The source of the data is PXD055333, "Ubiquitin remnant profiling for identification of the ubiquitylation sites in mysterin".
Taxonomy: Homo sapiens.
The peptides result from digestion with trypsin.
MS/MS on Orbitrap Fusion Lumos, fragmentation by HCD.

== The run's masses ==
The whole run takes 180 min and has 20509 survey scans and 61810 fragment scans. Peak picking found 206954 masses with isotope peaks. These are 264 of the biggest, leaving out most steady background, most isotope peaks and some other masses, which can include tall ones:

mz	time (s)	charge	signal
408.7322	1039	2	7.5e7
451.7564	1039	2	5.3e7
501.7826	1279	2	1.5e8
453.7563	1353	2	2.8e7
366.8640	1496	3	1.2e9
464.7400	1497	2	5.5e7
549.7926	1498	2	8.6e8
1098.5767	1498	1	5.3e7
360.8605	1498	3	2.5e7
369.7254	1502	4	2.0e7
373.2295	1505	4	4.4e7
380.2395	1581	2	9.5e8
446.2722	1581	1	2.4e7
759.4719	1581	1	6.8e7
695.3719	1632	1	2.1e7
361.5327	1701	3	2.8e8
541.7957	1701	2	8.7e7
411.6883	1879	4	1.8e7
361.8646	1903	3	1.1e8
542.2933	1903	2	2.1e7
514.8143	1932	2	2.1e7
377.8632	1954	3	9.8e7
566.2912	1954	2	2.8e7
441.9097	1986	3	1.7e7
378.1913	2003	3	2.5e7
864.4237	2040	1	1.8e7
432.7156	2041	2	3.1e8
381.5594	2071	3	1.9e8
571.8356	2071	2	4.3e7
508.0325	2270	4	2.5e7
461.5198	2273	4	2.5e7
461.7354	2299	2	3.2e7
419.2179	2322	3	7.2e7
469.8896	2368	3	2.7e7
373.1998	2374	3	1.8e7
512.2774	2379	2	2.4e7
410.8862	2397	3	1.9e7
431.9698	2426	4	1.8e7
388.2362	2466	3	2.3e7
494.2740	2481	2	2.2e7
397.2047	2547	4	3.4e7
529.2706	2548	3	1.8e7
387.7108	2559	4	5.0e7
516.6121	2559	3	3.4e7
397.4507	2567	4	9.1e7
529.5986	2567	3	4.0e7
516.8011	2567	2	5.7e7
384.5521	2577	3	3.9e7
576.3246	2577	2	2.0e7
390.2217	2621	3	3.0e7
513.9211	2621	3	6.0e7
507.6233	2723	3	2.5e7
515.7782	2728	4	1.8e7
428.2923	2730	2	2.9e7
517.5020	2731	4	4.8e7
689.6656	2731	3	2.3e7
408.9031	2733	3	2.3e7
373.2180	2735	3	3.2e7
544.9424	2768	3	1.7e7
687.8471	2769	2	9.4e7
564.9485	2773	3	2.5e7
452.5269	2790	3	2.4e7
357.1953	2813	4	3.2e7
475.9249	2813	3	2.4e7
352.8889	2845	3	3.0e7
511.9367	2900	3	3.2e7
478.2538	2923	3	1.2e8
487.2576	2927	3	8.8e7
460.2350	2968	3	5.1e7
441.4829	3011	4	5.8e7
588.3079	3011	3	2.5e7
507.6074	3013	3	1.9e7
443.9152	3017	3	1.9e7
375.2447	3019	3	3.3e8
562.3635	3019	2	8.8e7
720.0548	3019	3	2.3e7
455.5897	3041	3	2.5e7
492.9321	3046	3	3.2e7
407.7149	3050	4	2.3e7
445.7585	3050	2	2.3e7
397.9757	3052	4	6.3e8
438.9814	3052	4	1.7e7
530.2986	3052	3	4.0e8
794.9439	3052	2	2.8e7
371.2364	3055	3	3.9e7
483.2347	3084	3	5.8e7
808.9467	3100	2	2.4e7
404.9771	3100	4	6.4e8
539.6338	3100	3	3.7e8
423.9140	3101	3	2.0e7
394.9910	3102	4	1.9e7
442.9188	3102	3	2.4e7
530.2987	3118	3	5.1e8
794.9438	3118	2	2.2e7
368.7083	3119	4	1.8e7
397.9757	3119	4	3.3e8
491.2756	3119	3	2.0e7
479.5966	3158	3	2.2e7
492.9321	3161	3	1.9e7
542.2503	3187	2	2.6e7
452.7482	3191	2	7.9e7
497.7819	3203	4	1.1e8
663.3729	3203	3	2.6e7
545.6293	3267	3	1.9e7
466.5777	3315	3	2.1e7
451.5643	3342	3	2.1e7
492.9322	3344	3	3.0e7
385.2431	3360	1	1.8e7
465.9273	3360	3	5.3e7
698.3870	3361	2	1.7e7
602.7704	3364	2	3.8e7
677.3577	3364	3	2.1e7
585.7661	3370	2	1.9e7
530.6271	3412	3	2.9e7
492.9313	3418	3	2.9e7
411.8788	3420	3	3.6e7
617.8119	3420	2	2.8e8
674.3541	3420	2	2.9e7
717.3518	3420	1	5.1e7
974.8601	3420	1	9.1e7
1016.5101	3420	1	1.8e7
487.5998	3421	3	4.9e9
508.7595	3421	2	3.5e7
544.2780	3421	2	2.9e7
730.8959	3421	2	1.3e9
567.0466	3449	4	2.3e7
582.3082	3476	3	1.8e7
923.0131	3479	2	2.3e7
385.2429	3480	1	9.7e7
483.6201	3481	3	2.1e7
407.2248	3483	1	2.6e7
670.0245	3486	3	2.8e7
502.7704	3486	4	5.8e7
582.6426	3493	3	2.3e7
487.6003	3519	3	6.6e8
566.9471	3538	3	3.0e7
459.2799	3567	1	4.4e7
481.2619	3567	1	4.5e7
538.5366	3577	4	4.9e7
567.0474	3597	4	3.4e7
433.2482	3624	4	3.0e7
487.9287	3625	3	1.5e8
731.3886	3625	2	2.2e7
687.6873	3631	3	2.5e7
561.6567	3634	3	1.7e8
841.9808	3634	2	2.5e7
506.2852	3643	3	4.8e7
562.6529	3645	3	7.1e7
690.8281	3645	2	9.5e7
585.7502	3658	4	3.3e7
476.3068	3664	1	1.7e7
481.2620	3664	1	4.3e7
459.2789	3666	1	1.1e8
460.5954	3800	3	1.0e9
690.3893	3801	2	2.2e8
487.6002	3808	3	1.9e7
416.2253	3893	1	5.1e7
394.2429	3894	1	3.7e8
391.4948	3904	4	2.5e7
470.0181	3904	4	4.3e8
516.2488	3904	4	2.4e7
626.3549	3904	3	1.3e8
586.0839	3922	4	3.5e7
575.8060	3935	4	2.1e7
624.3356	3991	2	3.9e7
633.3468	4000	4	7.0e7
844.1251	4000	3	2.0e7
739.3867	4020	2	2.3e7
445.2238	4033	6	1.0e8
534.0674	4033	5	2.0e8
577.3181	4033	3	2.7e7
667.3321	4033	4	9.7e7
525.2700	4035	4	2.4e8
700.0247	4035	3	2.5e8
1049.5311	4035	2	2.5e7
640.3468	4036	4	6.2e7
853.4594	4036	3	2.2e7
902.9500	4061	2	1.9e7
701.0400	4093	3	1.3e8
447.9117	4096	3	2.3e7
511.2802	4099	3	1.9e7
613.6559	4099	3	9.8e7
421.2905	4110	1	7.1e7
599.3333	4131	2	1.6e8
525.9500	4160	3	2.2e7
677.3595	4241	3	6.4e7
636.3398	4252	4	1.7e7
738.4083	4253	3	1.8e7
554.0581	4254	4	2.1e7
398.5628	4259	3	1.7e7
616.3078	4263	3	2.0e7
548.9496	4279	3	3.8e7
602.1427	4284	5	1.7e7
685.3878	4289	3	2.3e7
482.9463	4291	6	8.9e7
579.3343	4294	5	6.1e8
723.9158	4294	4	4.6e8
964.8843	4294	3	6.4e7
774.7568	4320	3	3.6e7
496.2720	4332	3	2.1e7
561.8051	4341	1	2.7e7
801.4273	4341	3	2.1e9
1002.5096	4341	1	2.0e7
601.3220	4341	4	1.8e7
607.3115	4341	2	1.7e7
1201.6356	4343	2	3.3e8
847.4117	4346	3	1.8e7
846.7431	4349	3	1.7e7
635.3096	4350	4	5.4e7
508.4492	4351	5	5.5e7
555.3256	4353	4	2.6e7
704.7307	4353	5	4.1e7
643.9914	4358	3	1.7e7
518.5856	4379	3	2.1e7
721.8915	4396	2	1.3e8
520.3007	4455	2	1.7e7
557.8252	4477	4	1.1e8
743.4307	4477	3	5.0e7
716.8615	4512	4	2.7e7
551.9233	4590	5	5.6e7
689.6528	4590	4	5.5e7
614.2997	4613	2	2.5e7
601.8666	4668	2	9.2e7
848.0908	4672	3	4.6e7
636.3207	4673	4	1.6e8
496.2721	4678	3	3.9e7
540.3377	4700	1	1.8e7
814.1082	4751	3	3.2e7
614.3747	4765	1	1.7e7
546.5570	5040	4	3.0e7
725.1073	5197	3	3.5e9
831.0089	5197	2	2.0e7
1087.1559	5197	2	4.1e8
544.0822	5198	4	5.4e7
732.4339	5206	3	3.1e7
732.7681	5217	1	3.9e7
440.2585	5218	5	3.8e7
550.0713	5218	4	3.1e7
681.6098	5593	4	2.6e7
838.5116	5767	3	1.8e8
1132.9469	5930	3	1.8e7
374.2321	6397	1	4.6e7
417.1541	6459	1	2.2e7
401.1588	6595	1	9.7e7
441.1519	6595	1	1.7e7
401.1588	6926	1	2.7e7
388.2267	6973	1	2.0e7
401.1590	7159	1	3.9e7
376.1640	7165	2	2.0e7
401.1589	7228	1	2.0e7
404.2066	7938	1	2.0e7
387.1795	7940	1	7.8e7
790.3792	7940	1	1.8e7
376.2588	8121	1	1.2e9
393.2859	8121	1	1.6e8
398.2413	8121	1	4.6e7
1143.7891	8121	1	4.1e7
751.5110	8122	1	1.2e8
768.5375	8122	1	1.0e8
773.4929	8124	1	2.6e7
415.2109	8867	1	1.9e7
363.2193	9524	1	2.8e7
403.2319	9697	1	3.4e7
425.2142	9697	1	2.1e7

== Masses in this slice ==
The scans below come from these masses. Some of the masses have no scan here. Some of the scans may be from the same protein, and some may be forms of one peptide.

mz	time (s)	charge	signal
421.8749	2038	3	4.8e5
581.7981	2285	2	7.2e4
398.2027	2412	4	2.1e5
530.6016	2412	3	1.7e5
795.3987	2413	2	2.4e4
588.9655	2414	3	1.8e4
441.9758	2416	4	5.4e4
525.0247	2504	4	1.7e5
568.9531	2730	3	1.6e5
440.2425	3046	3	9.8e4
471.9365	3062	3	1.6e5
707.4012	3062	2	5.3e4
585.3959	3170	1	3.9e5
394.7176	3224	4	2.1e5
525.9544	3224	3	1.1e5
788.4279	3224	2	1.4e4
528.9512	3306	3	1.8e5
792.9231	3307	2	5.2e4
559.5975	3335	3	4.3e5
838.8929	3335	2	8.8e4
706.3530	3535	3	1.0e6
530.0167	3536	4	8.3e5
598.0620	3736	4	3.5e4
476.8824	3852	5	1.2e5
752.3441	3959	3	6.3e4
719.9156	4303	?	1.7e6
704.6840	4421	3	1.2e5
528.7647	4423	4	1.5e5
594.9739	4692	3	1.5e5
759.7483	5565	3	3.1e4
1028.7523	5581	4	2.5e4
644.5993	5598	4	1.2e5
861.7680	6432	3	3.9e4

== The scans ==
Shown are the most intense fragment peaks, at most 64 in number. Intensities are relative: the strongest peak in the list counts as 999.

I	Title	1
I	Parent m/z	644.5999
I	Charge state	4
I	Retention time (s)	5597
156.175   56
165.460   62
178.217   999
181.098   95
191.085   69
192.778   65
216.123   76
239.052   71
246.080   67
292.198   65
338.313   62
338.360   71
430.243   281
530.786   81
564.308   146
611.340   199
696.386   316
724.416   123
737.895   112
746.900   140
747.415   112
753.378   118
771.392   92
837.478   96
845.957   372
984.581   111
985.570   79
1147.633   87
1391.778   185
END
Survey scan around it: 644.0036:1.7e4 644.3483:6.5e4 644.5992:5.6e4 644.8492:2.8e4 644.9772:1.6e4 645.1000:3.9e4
Likeliest peptide: unknown

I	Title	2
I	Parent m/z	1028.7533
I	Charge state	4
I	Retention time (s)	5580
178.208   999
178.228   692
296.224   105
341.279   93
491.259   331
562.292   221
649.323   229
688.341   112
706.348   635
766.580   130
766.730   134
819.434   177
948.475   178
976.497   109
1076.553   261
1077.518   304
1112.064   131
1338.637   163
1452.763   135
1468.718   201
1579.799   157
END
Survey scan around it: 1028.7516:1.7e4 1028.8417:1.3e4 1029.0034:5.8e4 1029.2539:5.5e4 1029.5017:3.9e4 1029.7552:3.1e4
Likeliest peptide: IWNHPDVLYEALQK[GG]ESLANEQDLDVEELGSAGTSAR [0.90]
Fragment annotation: y5 = 491.259, y6 = 562.292, y7 = 649.323, y8-H2O = 688.341, y8 = 706.348, y9 = 819.434, y10 = 948.475, y11 = 1077.518, b11 = 1338.637, b24++ = 1468.718, b13 = 1579.799

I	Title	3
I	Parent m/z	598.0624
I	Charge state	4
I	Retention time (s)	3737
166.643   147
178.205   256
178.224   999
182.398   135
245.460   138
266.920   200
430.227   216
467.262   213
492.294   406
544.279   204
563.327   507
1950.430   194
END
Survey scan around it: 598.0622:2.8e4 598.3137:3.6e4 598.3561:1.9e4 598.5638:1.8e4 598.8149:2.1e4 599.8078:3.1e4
Likeliest peptide: SDKVPENK[GG]NSHSLYLAGIFR [0.45]; or SDK[GG]VPENKNSHSLYLAGIFR [0.10]
Fragment annotation under the best match: b4 = 430.227, y4 = 492.294, y5 = 563.327

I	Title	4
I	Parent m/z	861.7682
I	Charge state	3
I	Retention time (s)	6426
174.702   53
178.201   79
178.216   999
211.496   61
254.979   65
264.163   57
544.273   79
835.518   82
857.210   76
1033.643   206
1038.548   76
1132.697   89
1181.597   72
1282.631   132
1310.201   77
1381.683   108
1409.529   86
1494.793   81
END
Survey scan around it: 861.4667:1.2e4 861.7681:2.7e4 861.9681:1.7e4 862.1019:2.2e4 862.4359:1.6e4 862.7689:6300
Likeliest peptide: EMATISEDVIIVTSSLTK[GG]DMTGK [0.50]; or EMATISEDVIIVTSSLTKDMTGK[GG] [0.10]
Fragment annotation under the best match: y10 = 1181.597, y11 = 1282.631, y12 = 1381.683, y13 = 1494.793

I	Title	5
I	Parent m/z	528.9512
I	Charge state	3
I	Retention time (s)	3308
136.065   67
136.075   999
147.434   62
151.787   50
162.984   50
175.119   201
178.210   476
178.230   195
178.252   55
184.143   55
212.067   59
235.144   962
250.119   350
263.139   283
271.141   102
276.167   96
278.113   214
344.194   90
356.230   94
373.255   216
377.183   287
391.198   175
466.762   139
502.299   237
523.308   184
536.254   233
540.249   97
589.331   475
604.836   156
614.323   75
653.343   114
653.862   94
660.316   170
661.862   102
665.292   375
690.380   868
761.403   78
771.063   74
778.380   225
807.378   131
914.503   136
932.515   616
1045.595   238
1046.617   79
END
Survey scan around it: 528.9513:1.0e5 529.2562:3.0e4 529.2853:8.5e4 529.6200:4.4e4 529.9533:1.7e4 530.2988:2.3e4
Likeliest peptide: YVNYIK[GG]TSEVVR [0.99]
Fragment annotation: imm. Y = 136.075, y1 = 175.119, a2 = 235.144, int. NY-CO = 250.119, b2 = 263.139, int. NY = 278.113, int. K[GG]T = 344.194, y3-NH3 = 356.230, y3 = 373.255, b3 = 377.183, int. NYI = 391.198, y7++ = 466.762, y4 = 502.299, y8++ = 523.308, b4 = 540.249, y5 = 589.331, y9++ = 604.836, y10-NH3++ = 653.343, y10++ = 661.862, y6 = 690.380, y7-H2O = 914.503, y7 = 932.515, y8 = 1045.595

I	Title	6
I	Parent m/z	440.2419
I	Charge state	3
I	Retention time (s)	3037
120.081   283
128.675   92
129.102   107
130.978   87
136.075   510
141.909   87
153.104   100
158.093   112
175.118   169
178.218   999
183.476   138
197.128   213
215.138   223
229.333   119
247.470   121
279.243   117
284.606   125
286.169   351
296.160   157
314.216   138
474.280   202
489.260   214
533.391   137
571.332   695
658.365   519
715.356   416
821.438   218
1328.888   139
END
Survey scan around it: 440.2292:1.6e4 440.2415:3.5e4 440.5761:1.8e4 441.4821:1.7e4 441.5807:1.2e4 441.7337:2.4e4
Likeliest peptide: ELAALYSPGK[GG]R [0.99]
Fragment annotation: imm. Y = 136.075, y1-NH3 = 158.093, y1 = 175.118, a2 = 215.138, y4++ = 286.169, b3-H2O = 296.160, y3 = 474.280, y4 = 571.332, y5 = 658.365

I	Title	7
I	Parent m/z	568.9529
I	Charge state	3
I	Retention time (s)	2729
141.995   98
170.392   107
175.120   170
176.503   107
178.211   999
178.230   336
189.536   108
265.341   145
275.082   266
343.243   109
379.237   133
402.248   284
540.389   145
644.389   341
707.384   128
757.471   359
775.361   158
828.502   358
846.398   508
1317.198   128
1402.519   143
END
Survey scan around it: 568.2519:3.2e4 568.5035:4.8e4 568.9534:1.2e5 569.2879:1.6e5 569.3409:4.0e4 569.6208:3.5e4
Likeliest peptide: NC[Carbamidomethyl]QASTSQALK[GG]NIR [0.90]
Fragment annotation: y1 = 175.120, b2 = 275.082, y5++ = 379.237, y3 = 402.248, y4 = 644.389, y12-NH3++ = 707.384, y5 = 757.471, y6 = 828.502

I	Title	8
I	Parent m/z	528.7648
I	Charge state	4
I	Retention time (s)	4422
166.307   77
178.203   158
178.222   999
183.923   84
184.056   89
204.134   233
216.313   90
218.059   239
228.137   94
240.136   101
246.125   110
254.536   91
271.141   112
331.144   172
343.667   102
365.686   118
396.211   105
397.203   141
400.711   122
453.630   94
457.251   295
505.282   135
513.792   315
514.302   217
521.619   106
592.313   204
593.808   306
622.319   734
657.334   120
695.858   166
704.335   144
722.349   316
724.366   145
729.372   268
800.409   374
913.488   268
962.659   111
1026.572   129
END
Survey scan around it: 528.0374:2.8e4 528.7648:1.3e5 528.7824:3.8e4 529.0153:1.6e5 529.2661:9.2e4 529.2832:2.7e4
Likeliest peptide: FK[GG]TSSGFGC[Carbamidomethyl]ILAHSMGLGK [0.99]
Fragment annotation: y2 = 204.134, int. GC[Carbamidomethyl] = 218.059, int. GLG = 228.137, int. GC[Carbamidomethyl]I = 331.144, y11+++ = 396.211, y8++ = 400.711, y9++ = 457.251, y5 = 505.282, y10++ = 513.792, y6 = 592.313, y11++ = 593.808, y12++ = 622.319, y13++ = 695.858, b6-H2O = 704.335, b6 = 722.349, y14++ = 724.366, y7 = 729.372, y8 = 800.409, y9 = 913.488, y10 = 1026.572

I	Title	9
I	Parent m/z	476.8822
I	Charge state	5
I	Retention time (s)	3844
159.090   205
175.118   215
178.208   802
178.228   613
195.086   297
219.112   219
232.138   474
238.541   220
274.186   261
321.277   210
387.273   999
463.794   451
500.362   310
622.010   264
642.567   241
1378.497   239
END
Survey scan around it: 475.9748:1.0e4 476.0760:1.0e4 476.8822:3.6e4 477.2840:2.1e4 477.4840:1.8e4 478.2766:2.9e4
Likeliest peptide: GHTVLK[GG]IHLPAKEENVILVR [0.55]; or GHTVLKIHLPAK[GG]EENVILVR [0.35]
Fragment annotation under the best match: y1 = 175.118, b2 = 195.086, y2 = 274.186, y3 = 387.273, y4 = 500.362

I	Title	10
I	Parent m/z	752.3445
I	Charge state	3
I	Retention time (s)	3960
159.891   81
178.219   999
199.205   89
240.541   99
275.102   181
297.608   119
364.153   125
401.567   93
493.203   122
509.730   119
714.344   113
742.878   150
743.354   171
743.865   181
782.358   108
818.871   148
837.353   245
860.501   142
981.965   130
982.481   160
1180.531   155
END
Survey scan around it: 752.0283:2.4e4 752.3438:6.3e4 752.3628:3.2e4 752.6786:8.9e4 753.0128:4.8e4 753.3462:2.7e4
Likeliest peptide: [Acetyl]-SYAEKPDEITK[GG]DEWMEK [0.85]
Fragment annotation: b2-H2O = 275.102, b3 = 364.153, y6 = 837.353, y15++ = 981.965, y8 = 1180.531

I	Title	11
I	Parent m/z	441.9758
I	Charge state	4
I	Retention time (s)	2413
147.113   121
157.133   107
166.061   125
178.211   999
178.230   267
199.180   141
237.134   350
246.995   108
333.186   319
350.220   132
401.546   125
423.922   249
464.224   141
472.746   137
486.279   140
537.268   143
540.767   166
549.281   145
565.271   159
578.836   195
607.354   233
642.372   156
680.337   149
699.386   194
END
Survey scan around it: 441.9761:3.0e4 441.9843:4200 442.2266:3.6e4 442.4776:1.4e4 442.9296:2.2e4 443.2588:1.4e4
Likeliest peptide: VHILNDEHK[GG]TMASR [0.99]
Fragment annotation: b2 = 237.134, y3 = 333.186, b3 = 350.220, y4 = 464.224, y7++ = 472.746, y8++ = 537.268, y5 = 565.271

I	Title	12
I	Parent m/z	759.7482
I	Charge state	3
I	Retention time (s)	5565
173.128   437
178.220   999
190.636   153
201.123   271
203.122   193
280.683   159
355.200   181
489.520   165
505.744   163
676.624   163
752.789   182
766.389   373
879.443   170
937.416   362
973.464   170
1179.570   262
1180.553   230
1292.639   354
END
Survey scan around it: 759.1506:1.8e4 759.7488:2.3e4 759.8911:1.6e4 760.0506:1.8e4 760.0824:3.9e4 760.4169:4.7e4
Likeliest peptide: SIATLAITTLLK[GG]TGSESSVDR [0.60]
Fragment annotation: a2 = 173.128, b2 = 201.123, b4-H2O = 355.200, y9 = 937.416, y10 = 1179.570, y11 = 1292.639

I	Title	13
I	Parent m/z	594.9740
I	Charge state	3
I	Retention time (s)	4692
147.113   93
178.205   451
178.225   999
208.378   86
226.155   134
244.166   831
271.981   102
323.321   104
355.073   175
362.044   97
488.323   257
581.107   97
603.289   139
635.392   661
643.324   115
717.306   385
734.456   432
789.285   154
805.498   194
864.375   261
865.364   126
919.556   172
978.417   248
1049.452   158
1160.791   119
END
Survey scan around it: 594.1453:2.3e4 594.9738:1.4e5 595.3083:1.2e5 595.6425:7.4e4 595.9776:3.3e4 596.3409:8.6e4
Likeliest peptide: KFLVFVANFDENDPK [0.99]
Fragment annotation: y1 = 147.113, y2-H2O = 226.155, y2 = 244.166, b4 = 488.323, b5 = 635.392, y6 = 717.306, b6 = 734.456, b7 = 805.498, y7 = 864.375, y8 = 978.417, y9 = 1049.452

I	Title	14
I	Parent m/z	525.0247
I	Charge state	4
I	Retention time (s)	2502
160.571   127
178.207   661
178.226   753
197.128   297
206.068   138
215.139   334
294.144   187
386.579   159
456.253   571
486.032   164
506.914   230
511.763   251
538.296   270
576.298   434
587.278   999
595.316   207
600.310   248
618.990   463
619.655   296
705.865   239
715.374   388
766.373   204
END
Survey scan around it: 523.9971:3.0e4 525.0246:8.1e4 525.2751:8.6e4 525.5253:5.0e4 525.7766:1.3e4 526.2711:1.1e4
Likeliest peptide: ELAK[GG]MK[GG]QEPVKPEEGR [0.35]
Fragment annotation: int. PV = 197.128, a2 = 215.139, y5++ = 294.144, y8++ = 456.253, y9-H2O++ = 511.763, b4-H2O = 538.296, y10-NH3++ = 576.298, y5 = 587.278, y13+++ = 595.316, y14+++ = 618.990, y11++ = 705.865, y6 = 715.374

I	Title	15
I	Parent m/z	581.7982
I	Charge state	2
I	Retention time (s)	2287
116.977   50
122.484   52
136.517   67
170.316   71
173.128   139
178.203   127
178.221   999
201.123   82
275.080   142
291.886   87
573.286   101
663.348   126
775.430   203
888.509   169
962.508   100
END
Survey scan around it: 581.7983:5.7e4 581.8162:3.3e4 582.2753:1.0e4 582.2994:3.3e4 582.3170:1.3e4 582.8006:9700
Likeliest peptide: NC[Carbamidomethyl]IGK[GG]ELSK [0.75]; or NC[Carbamidomethyl]IGKELSK[GG] [0.15]
Fragment annotation under the best match: b2 = 275.080, prec-NH3++ = 573.286, y6 = 775.430, y7 = 888.509

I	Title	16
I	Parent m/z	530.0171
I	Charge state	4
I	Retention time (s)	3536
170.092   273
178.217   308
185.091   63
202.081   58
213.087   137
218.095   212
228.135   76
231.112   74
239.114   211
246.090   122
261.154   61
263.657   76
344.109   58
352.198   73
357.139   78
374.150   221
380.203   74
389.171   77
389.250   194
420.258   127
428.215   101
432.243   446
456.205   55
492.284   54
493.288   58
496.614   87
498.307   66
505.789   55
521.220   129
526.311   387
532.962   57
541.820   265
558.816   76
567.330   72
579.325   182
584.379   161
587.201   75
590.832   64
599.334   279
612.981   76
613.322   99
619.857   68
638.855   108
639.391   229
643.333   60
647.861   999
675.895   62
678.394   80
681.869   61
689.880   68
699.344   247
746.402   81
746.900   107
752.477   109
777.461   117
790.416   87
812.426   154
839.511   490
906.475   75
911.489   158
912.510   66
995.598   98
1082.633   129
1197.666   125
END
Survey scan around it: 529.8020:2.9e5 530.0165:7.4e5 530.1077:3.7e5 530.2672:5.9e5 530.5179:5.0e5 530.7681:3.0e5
Likeliest peptide: NMQFSNTPDSGVSLLHK[GG]K [0.98]
Fragment annotation: int. PD-CO = 185.091, int. SN = 202.081, int. PD = 213.087, a2 = 218.095, b2 = 246.090, y3++ = 263.657, int. PDSG = 357.139, b3 = 374.150, int. HK[GG] = 380.203, y2 = 389.250, y6++ = 420.258, y11+++ = 432.243, int. LHK[GG] = 493.288, y8++ = 498.307, b4 = 521.220, y3 = 526.311, y9++ = 541.820, y10++ = 599.334, y11-H2O++ = 638.855, y4 = 639.391, y11++ = 647.861, y13-H2O++ = 746.402, y13-NH3++ = 746.900, y5 = 752.477, y14-NH3++ = 790.416, y6 = 839.511, y8 = 995.598, y9 = 1082.633, y10 = 1197.666

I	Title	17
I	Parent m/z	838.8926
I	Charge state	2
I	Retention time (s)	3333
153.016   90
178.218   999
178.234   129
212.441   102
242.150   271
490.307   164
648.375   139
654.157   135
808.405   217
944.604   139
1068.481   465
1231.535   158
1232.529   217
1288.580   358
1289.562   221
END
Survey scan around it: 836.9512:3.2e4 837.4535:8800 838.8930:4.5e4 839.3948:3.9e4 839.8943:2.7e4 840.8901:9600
Likeliest peptide: IGAFGYMEC[Carbamidomethyl]SAK[GG]TK [0.85]; or IGAFGYMEC[Carbamidomethyl]SAKTK[GG] [0.10]
Fragment annotation under the best match: b3 = 242.150, y3 = 490.307, y5 = 648.375, y6 = 808.405, y8 = 1068.481, y9 = 1231.535, y9 13C = 1232.529, y10 = 1288.580

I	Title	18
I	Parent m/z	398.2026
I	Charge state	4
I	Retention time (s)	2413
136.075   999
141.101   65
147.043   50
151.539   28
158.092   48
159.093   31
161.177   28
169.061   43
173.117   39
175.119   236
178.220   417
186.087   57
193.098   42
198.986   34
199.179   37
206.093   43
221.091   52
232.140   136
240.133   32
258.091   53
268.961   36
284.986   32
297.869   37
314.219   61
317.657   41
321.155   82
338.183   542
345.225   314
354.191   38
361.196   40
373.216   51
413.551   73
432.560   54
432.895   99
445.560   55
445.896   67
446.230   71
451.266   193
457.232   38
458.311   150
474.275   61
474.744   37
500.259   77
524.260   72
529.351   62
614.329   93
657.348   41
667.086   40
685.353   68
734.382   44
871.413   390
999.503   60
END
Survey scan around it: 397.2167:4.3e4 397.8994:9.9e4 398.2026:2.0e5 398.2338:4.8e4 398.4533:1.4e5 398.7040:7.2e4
Likeliest peptide: YGQK[GG]KPC[Carbamidomethyl]YIYR [0.95]
Fragment annotation: imm. Y = 136.075, y1-NH3 = 158.092, y1 = 175.119, int. GQ = 186.087, a2 = 193.098, b2 = 221.091, int. PC[Carbamidomethyl] = 258.091, a3 = 321.155, y2 = 338.183, y3 = 451.266, y9+++ = 457.232, y7++ = 500.259, y4 = 614.329, y9++ = 685.353, y6 = 871.413, y7 = 999.503

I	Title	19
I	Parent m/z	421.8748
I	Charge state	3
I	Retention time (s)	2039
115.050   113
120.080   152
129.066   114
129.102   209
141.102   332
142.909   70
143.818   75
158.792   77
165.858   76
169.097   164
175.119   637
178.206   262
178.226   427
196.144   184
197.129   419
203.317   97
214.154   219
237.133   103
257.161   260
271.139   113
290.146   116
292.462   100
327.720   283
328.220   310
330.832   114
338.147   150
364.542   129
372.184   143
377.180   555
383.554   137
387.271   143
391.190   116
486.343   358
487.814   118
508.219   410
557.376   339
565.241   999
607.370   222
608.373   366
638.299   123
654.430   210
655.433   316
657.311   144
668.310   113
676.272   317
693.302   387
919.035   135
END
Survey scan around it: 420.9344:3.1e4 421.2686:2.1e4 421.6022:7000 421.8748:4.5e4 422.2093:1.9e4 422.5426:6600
Likeliest peptide: QISK[GG]QGMSDR [0.99]
Fragment annotation: y1 = 175.119, a2 = 214.154, y2 = 290.146, y6-H2O++ = 338.147, y3 = 377.180, y4 = 508.219, y5 = 565.241, y6-NH3 = 676.272, y6 = 693.302

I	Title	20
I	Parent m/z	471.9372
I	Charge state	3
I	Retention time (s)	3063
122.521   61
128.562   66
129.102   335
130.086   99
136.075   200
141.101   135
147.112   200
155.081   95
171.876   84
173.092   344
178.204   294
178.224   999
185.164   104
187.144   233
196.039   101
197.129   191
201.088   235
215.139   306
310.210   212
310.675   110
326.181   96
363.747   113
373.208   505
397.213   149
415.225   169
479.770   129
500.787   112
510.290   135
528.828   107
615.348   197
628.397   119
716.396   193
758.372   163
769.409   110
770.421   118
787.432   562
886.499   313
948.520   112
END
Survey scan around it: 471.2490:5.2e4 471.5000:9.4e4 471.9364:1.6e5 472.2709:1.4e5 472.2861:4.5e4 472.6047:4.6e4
Likeliest peptide: AEITLVATK[GG]PEK [0.99]
Fragment annotation: y1-H2O = 129.102, y1-NH3 = 130.086, y1 = 147.112, a2 = 173.092, int. IT-CO = 187.144, int. IT-H2O = 197.129, b2 = 201.088, int. IT = 215.139, y3 = 373.208, b4-H2O = 397.213, b4 = 415.225, b5-H2O = 510.290, y4 = 615.348, y5 = 716.396, y6 = 787.432, y7 = 886.499

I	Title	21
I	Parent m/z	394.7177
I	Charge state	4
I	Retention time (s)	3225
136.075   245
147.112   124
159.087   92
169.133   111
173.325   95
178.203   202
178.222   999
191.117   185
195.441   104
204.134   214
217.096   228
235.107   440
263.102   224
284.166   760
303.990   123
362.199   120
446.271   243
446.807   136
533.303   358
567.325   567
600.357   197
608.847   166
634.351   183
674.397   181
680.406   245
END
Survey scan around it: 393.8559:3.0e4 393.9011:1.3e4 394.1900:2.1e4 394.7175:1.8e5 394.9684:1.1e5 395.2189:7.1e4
Likeliest peptide: FDPVRVDITSK[GG]GK [0.99]
Fragment annotation: y1 = 147.112, y2 = 204.134, a2 = 235.107, b2 = 263.102, y3 = 446.271, y4 = 533.303, int. PVRVD = 567.325, y10++ = 608.847, y5 = 634.351, int. PVRVDI = 680.406

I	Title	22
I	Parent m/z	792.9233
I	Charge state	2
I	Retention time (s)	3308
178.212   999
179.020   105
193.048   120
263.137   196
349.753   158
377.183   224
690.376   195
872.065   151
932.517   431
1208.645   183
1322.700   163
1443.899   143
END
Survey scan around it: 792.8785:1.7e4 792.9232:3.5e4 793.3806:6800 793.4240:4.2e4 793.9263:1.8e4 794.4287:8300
The same neutral mass as scan 5, in a different charge state and at about the same time. Shared peaks include scan 5's b2, b3, y6 and y7.
Likeliest peptide: YVNYIK[GG]TSEVVR [0.90]
Fragment annotation: b2 = 263.137, b3 = 377.183, y6 = 690.376, y7 = 932.517, y9 = 1208.645, y10 = 1322.700

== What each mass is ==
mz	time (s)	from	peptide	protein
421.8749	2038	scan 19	QISK[GG]QGMSDR	RAD54L2
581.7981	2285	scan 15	NC[Carbamidomethyl]IGK[GG]ELSK (site uncertain)	OSBP
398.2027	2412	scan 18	YGQK[GG]KPC[Carbamidomethyl]YIYR	RAD54L2
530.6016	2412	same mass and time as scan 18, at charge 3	YGQK[GG]KPC[Carbamidomethyl]YIYR	RAD54L2
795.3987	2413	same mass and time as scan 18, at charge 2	YGQK[GG]KPC[Carbamidomethyl]YIYR	RAD54L2
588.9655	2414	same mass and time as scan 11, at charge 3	VHILNDEHK[GG]TMASR	RAD54L2
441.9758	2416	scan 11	VHILNDEHK[GG]TMASR	RAD54L2
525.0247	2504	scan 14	ELAK[GG]MK[GG]QEPVKPEEGR (only a guess)	RHOA, if the peptide is right
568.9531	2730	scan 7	NC[Carbamidomethyl]QASTSQALK[GG]NIR	RAD54L2
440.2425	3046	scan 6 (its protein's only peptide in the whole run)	ELAALYSPGK[GG]R	PEDS1 (rests on one peptide)
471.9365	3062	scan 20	AEITLVATK[GG]PEK	COPG2
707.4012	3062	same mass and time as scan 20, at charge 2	AEITLVATK[GG]PEK	COPG2
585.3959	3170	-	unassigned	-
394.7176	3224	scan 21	FDPVRVDITSK[GG]GK	EMC7
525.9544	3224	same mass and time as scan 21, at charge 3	FDPVRVDITSK[GG]GK	EMC7
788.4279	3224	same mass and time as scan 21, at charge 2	FDPVRVDITSK[GG]GK	EMC7
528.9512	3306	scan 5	YVNYIK[GG]TSEVVR	EMC7
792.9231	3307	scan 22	YVNYIK[GG]TSEVVR	EMC7
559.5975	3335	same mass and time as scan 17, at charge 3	IGAFGYMEC[Carbamidomethyl]SAK[GG]TK (site uncertain)	RHOA
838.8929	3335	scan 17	IGAFGYMEC[Carbamidomethyl]SAK[GG]TK (site uncertain)	RHOA
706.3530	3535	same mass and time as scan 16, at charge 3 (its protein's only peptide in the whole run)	NMQFSNTPDSGVSLLHK[GG]K	ITSN2 (rests on one peptide)
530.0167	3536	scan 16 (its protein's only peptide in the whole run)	NMQFSNTPDSGVSLLHK[GG]K	ITSN2 (rests on one peptide)
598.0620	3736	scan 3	SDKVPENK[GG]NSHSLYLAGIFR (only a guess)	COPG2, if the peptide is right
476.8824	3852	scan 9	GHTVLK[GG]IHLPAKEENVILVR (site uncertain)	RAD54L2
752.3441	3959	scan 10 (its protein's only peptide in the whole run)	[Acetyl]-SYAEKPDEITK[GG]DEWMEK	GID8 (rests on one peptide)
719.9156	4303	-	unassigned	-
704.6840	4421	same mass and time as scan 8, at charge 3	FK[GG]TSSGFGC[Carbamidomethyl]ILAHSMGLGK	RAD54L2
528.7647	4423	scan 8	FK[GG]TSSGFGC[Carbamidomethyl]ILAHSMGLGK	RAD54L2
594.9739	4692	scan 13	KFLVFVANFDENDPK	GDI1
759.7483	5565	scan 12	SIATLAITTLLK[GG]TGSESSVDR (uncertain)	COPG2, if the peptide is right
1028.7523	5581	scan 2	IWNHPDVLYEALQK[GG]ESLANEQDLDVEELGSAGTSAR	RAD54L2
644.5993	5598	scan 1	unassigned	-
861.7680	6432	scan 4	EMATISEDVIIVTSSLTK[GG]DMTGK (only a guess)	COPG2, if the peptide is right

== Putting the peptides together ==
- Scans 2, 7, 8, 9, 11, 18 and 19: 7 peptides of Helicase ARIP4 (RAD54L2, Q9Y4B4). These scans cover residues 293-311, 373-386, 470-483, 563-582, 621-656, 853-863 and 878-887 of its 1467 residues.
- Scans 5, 21 and 22: 2 peptides of Endoplasmic reticulum membrane protein complex subunit 7 (EMC7, Q9NPA0). These scans cover residues 105-117 and 122-133 of its 242 residues.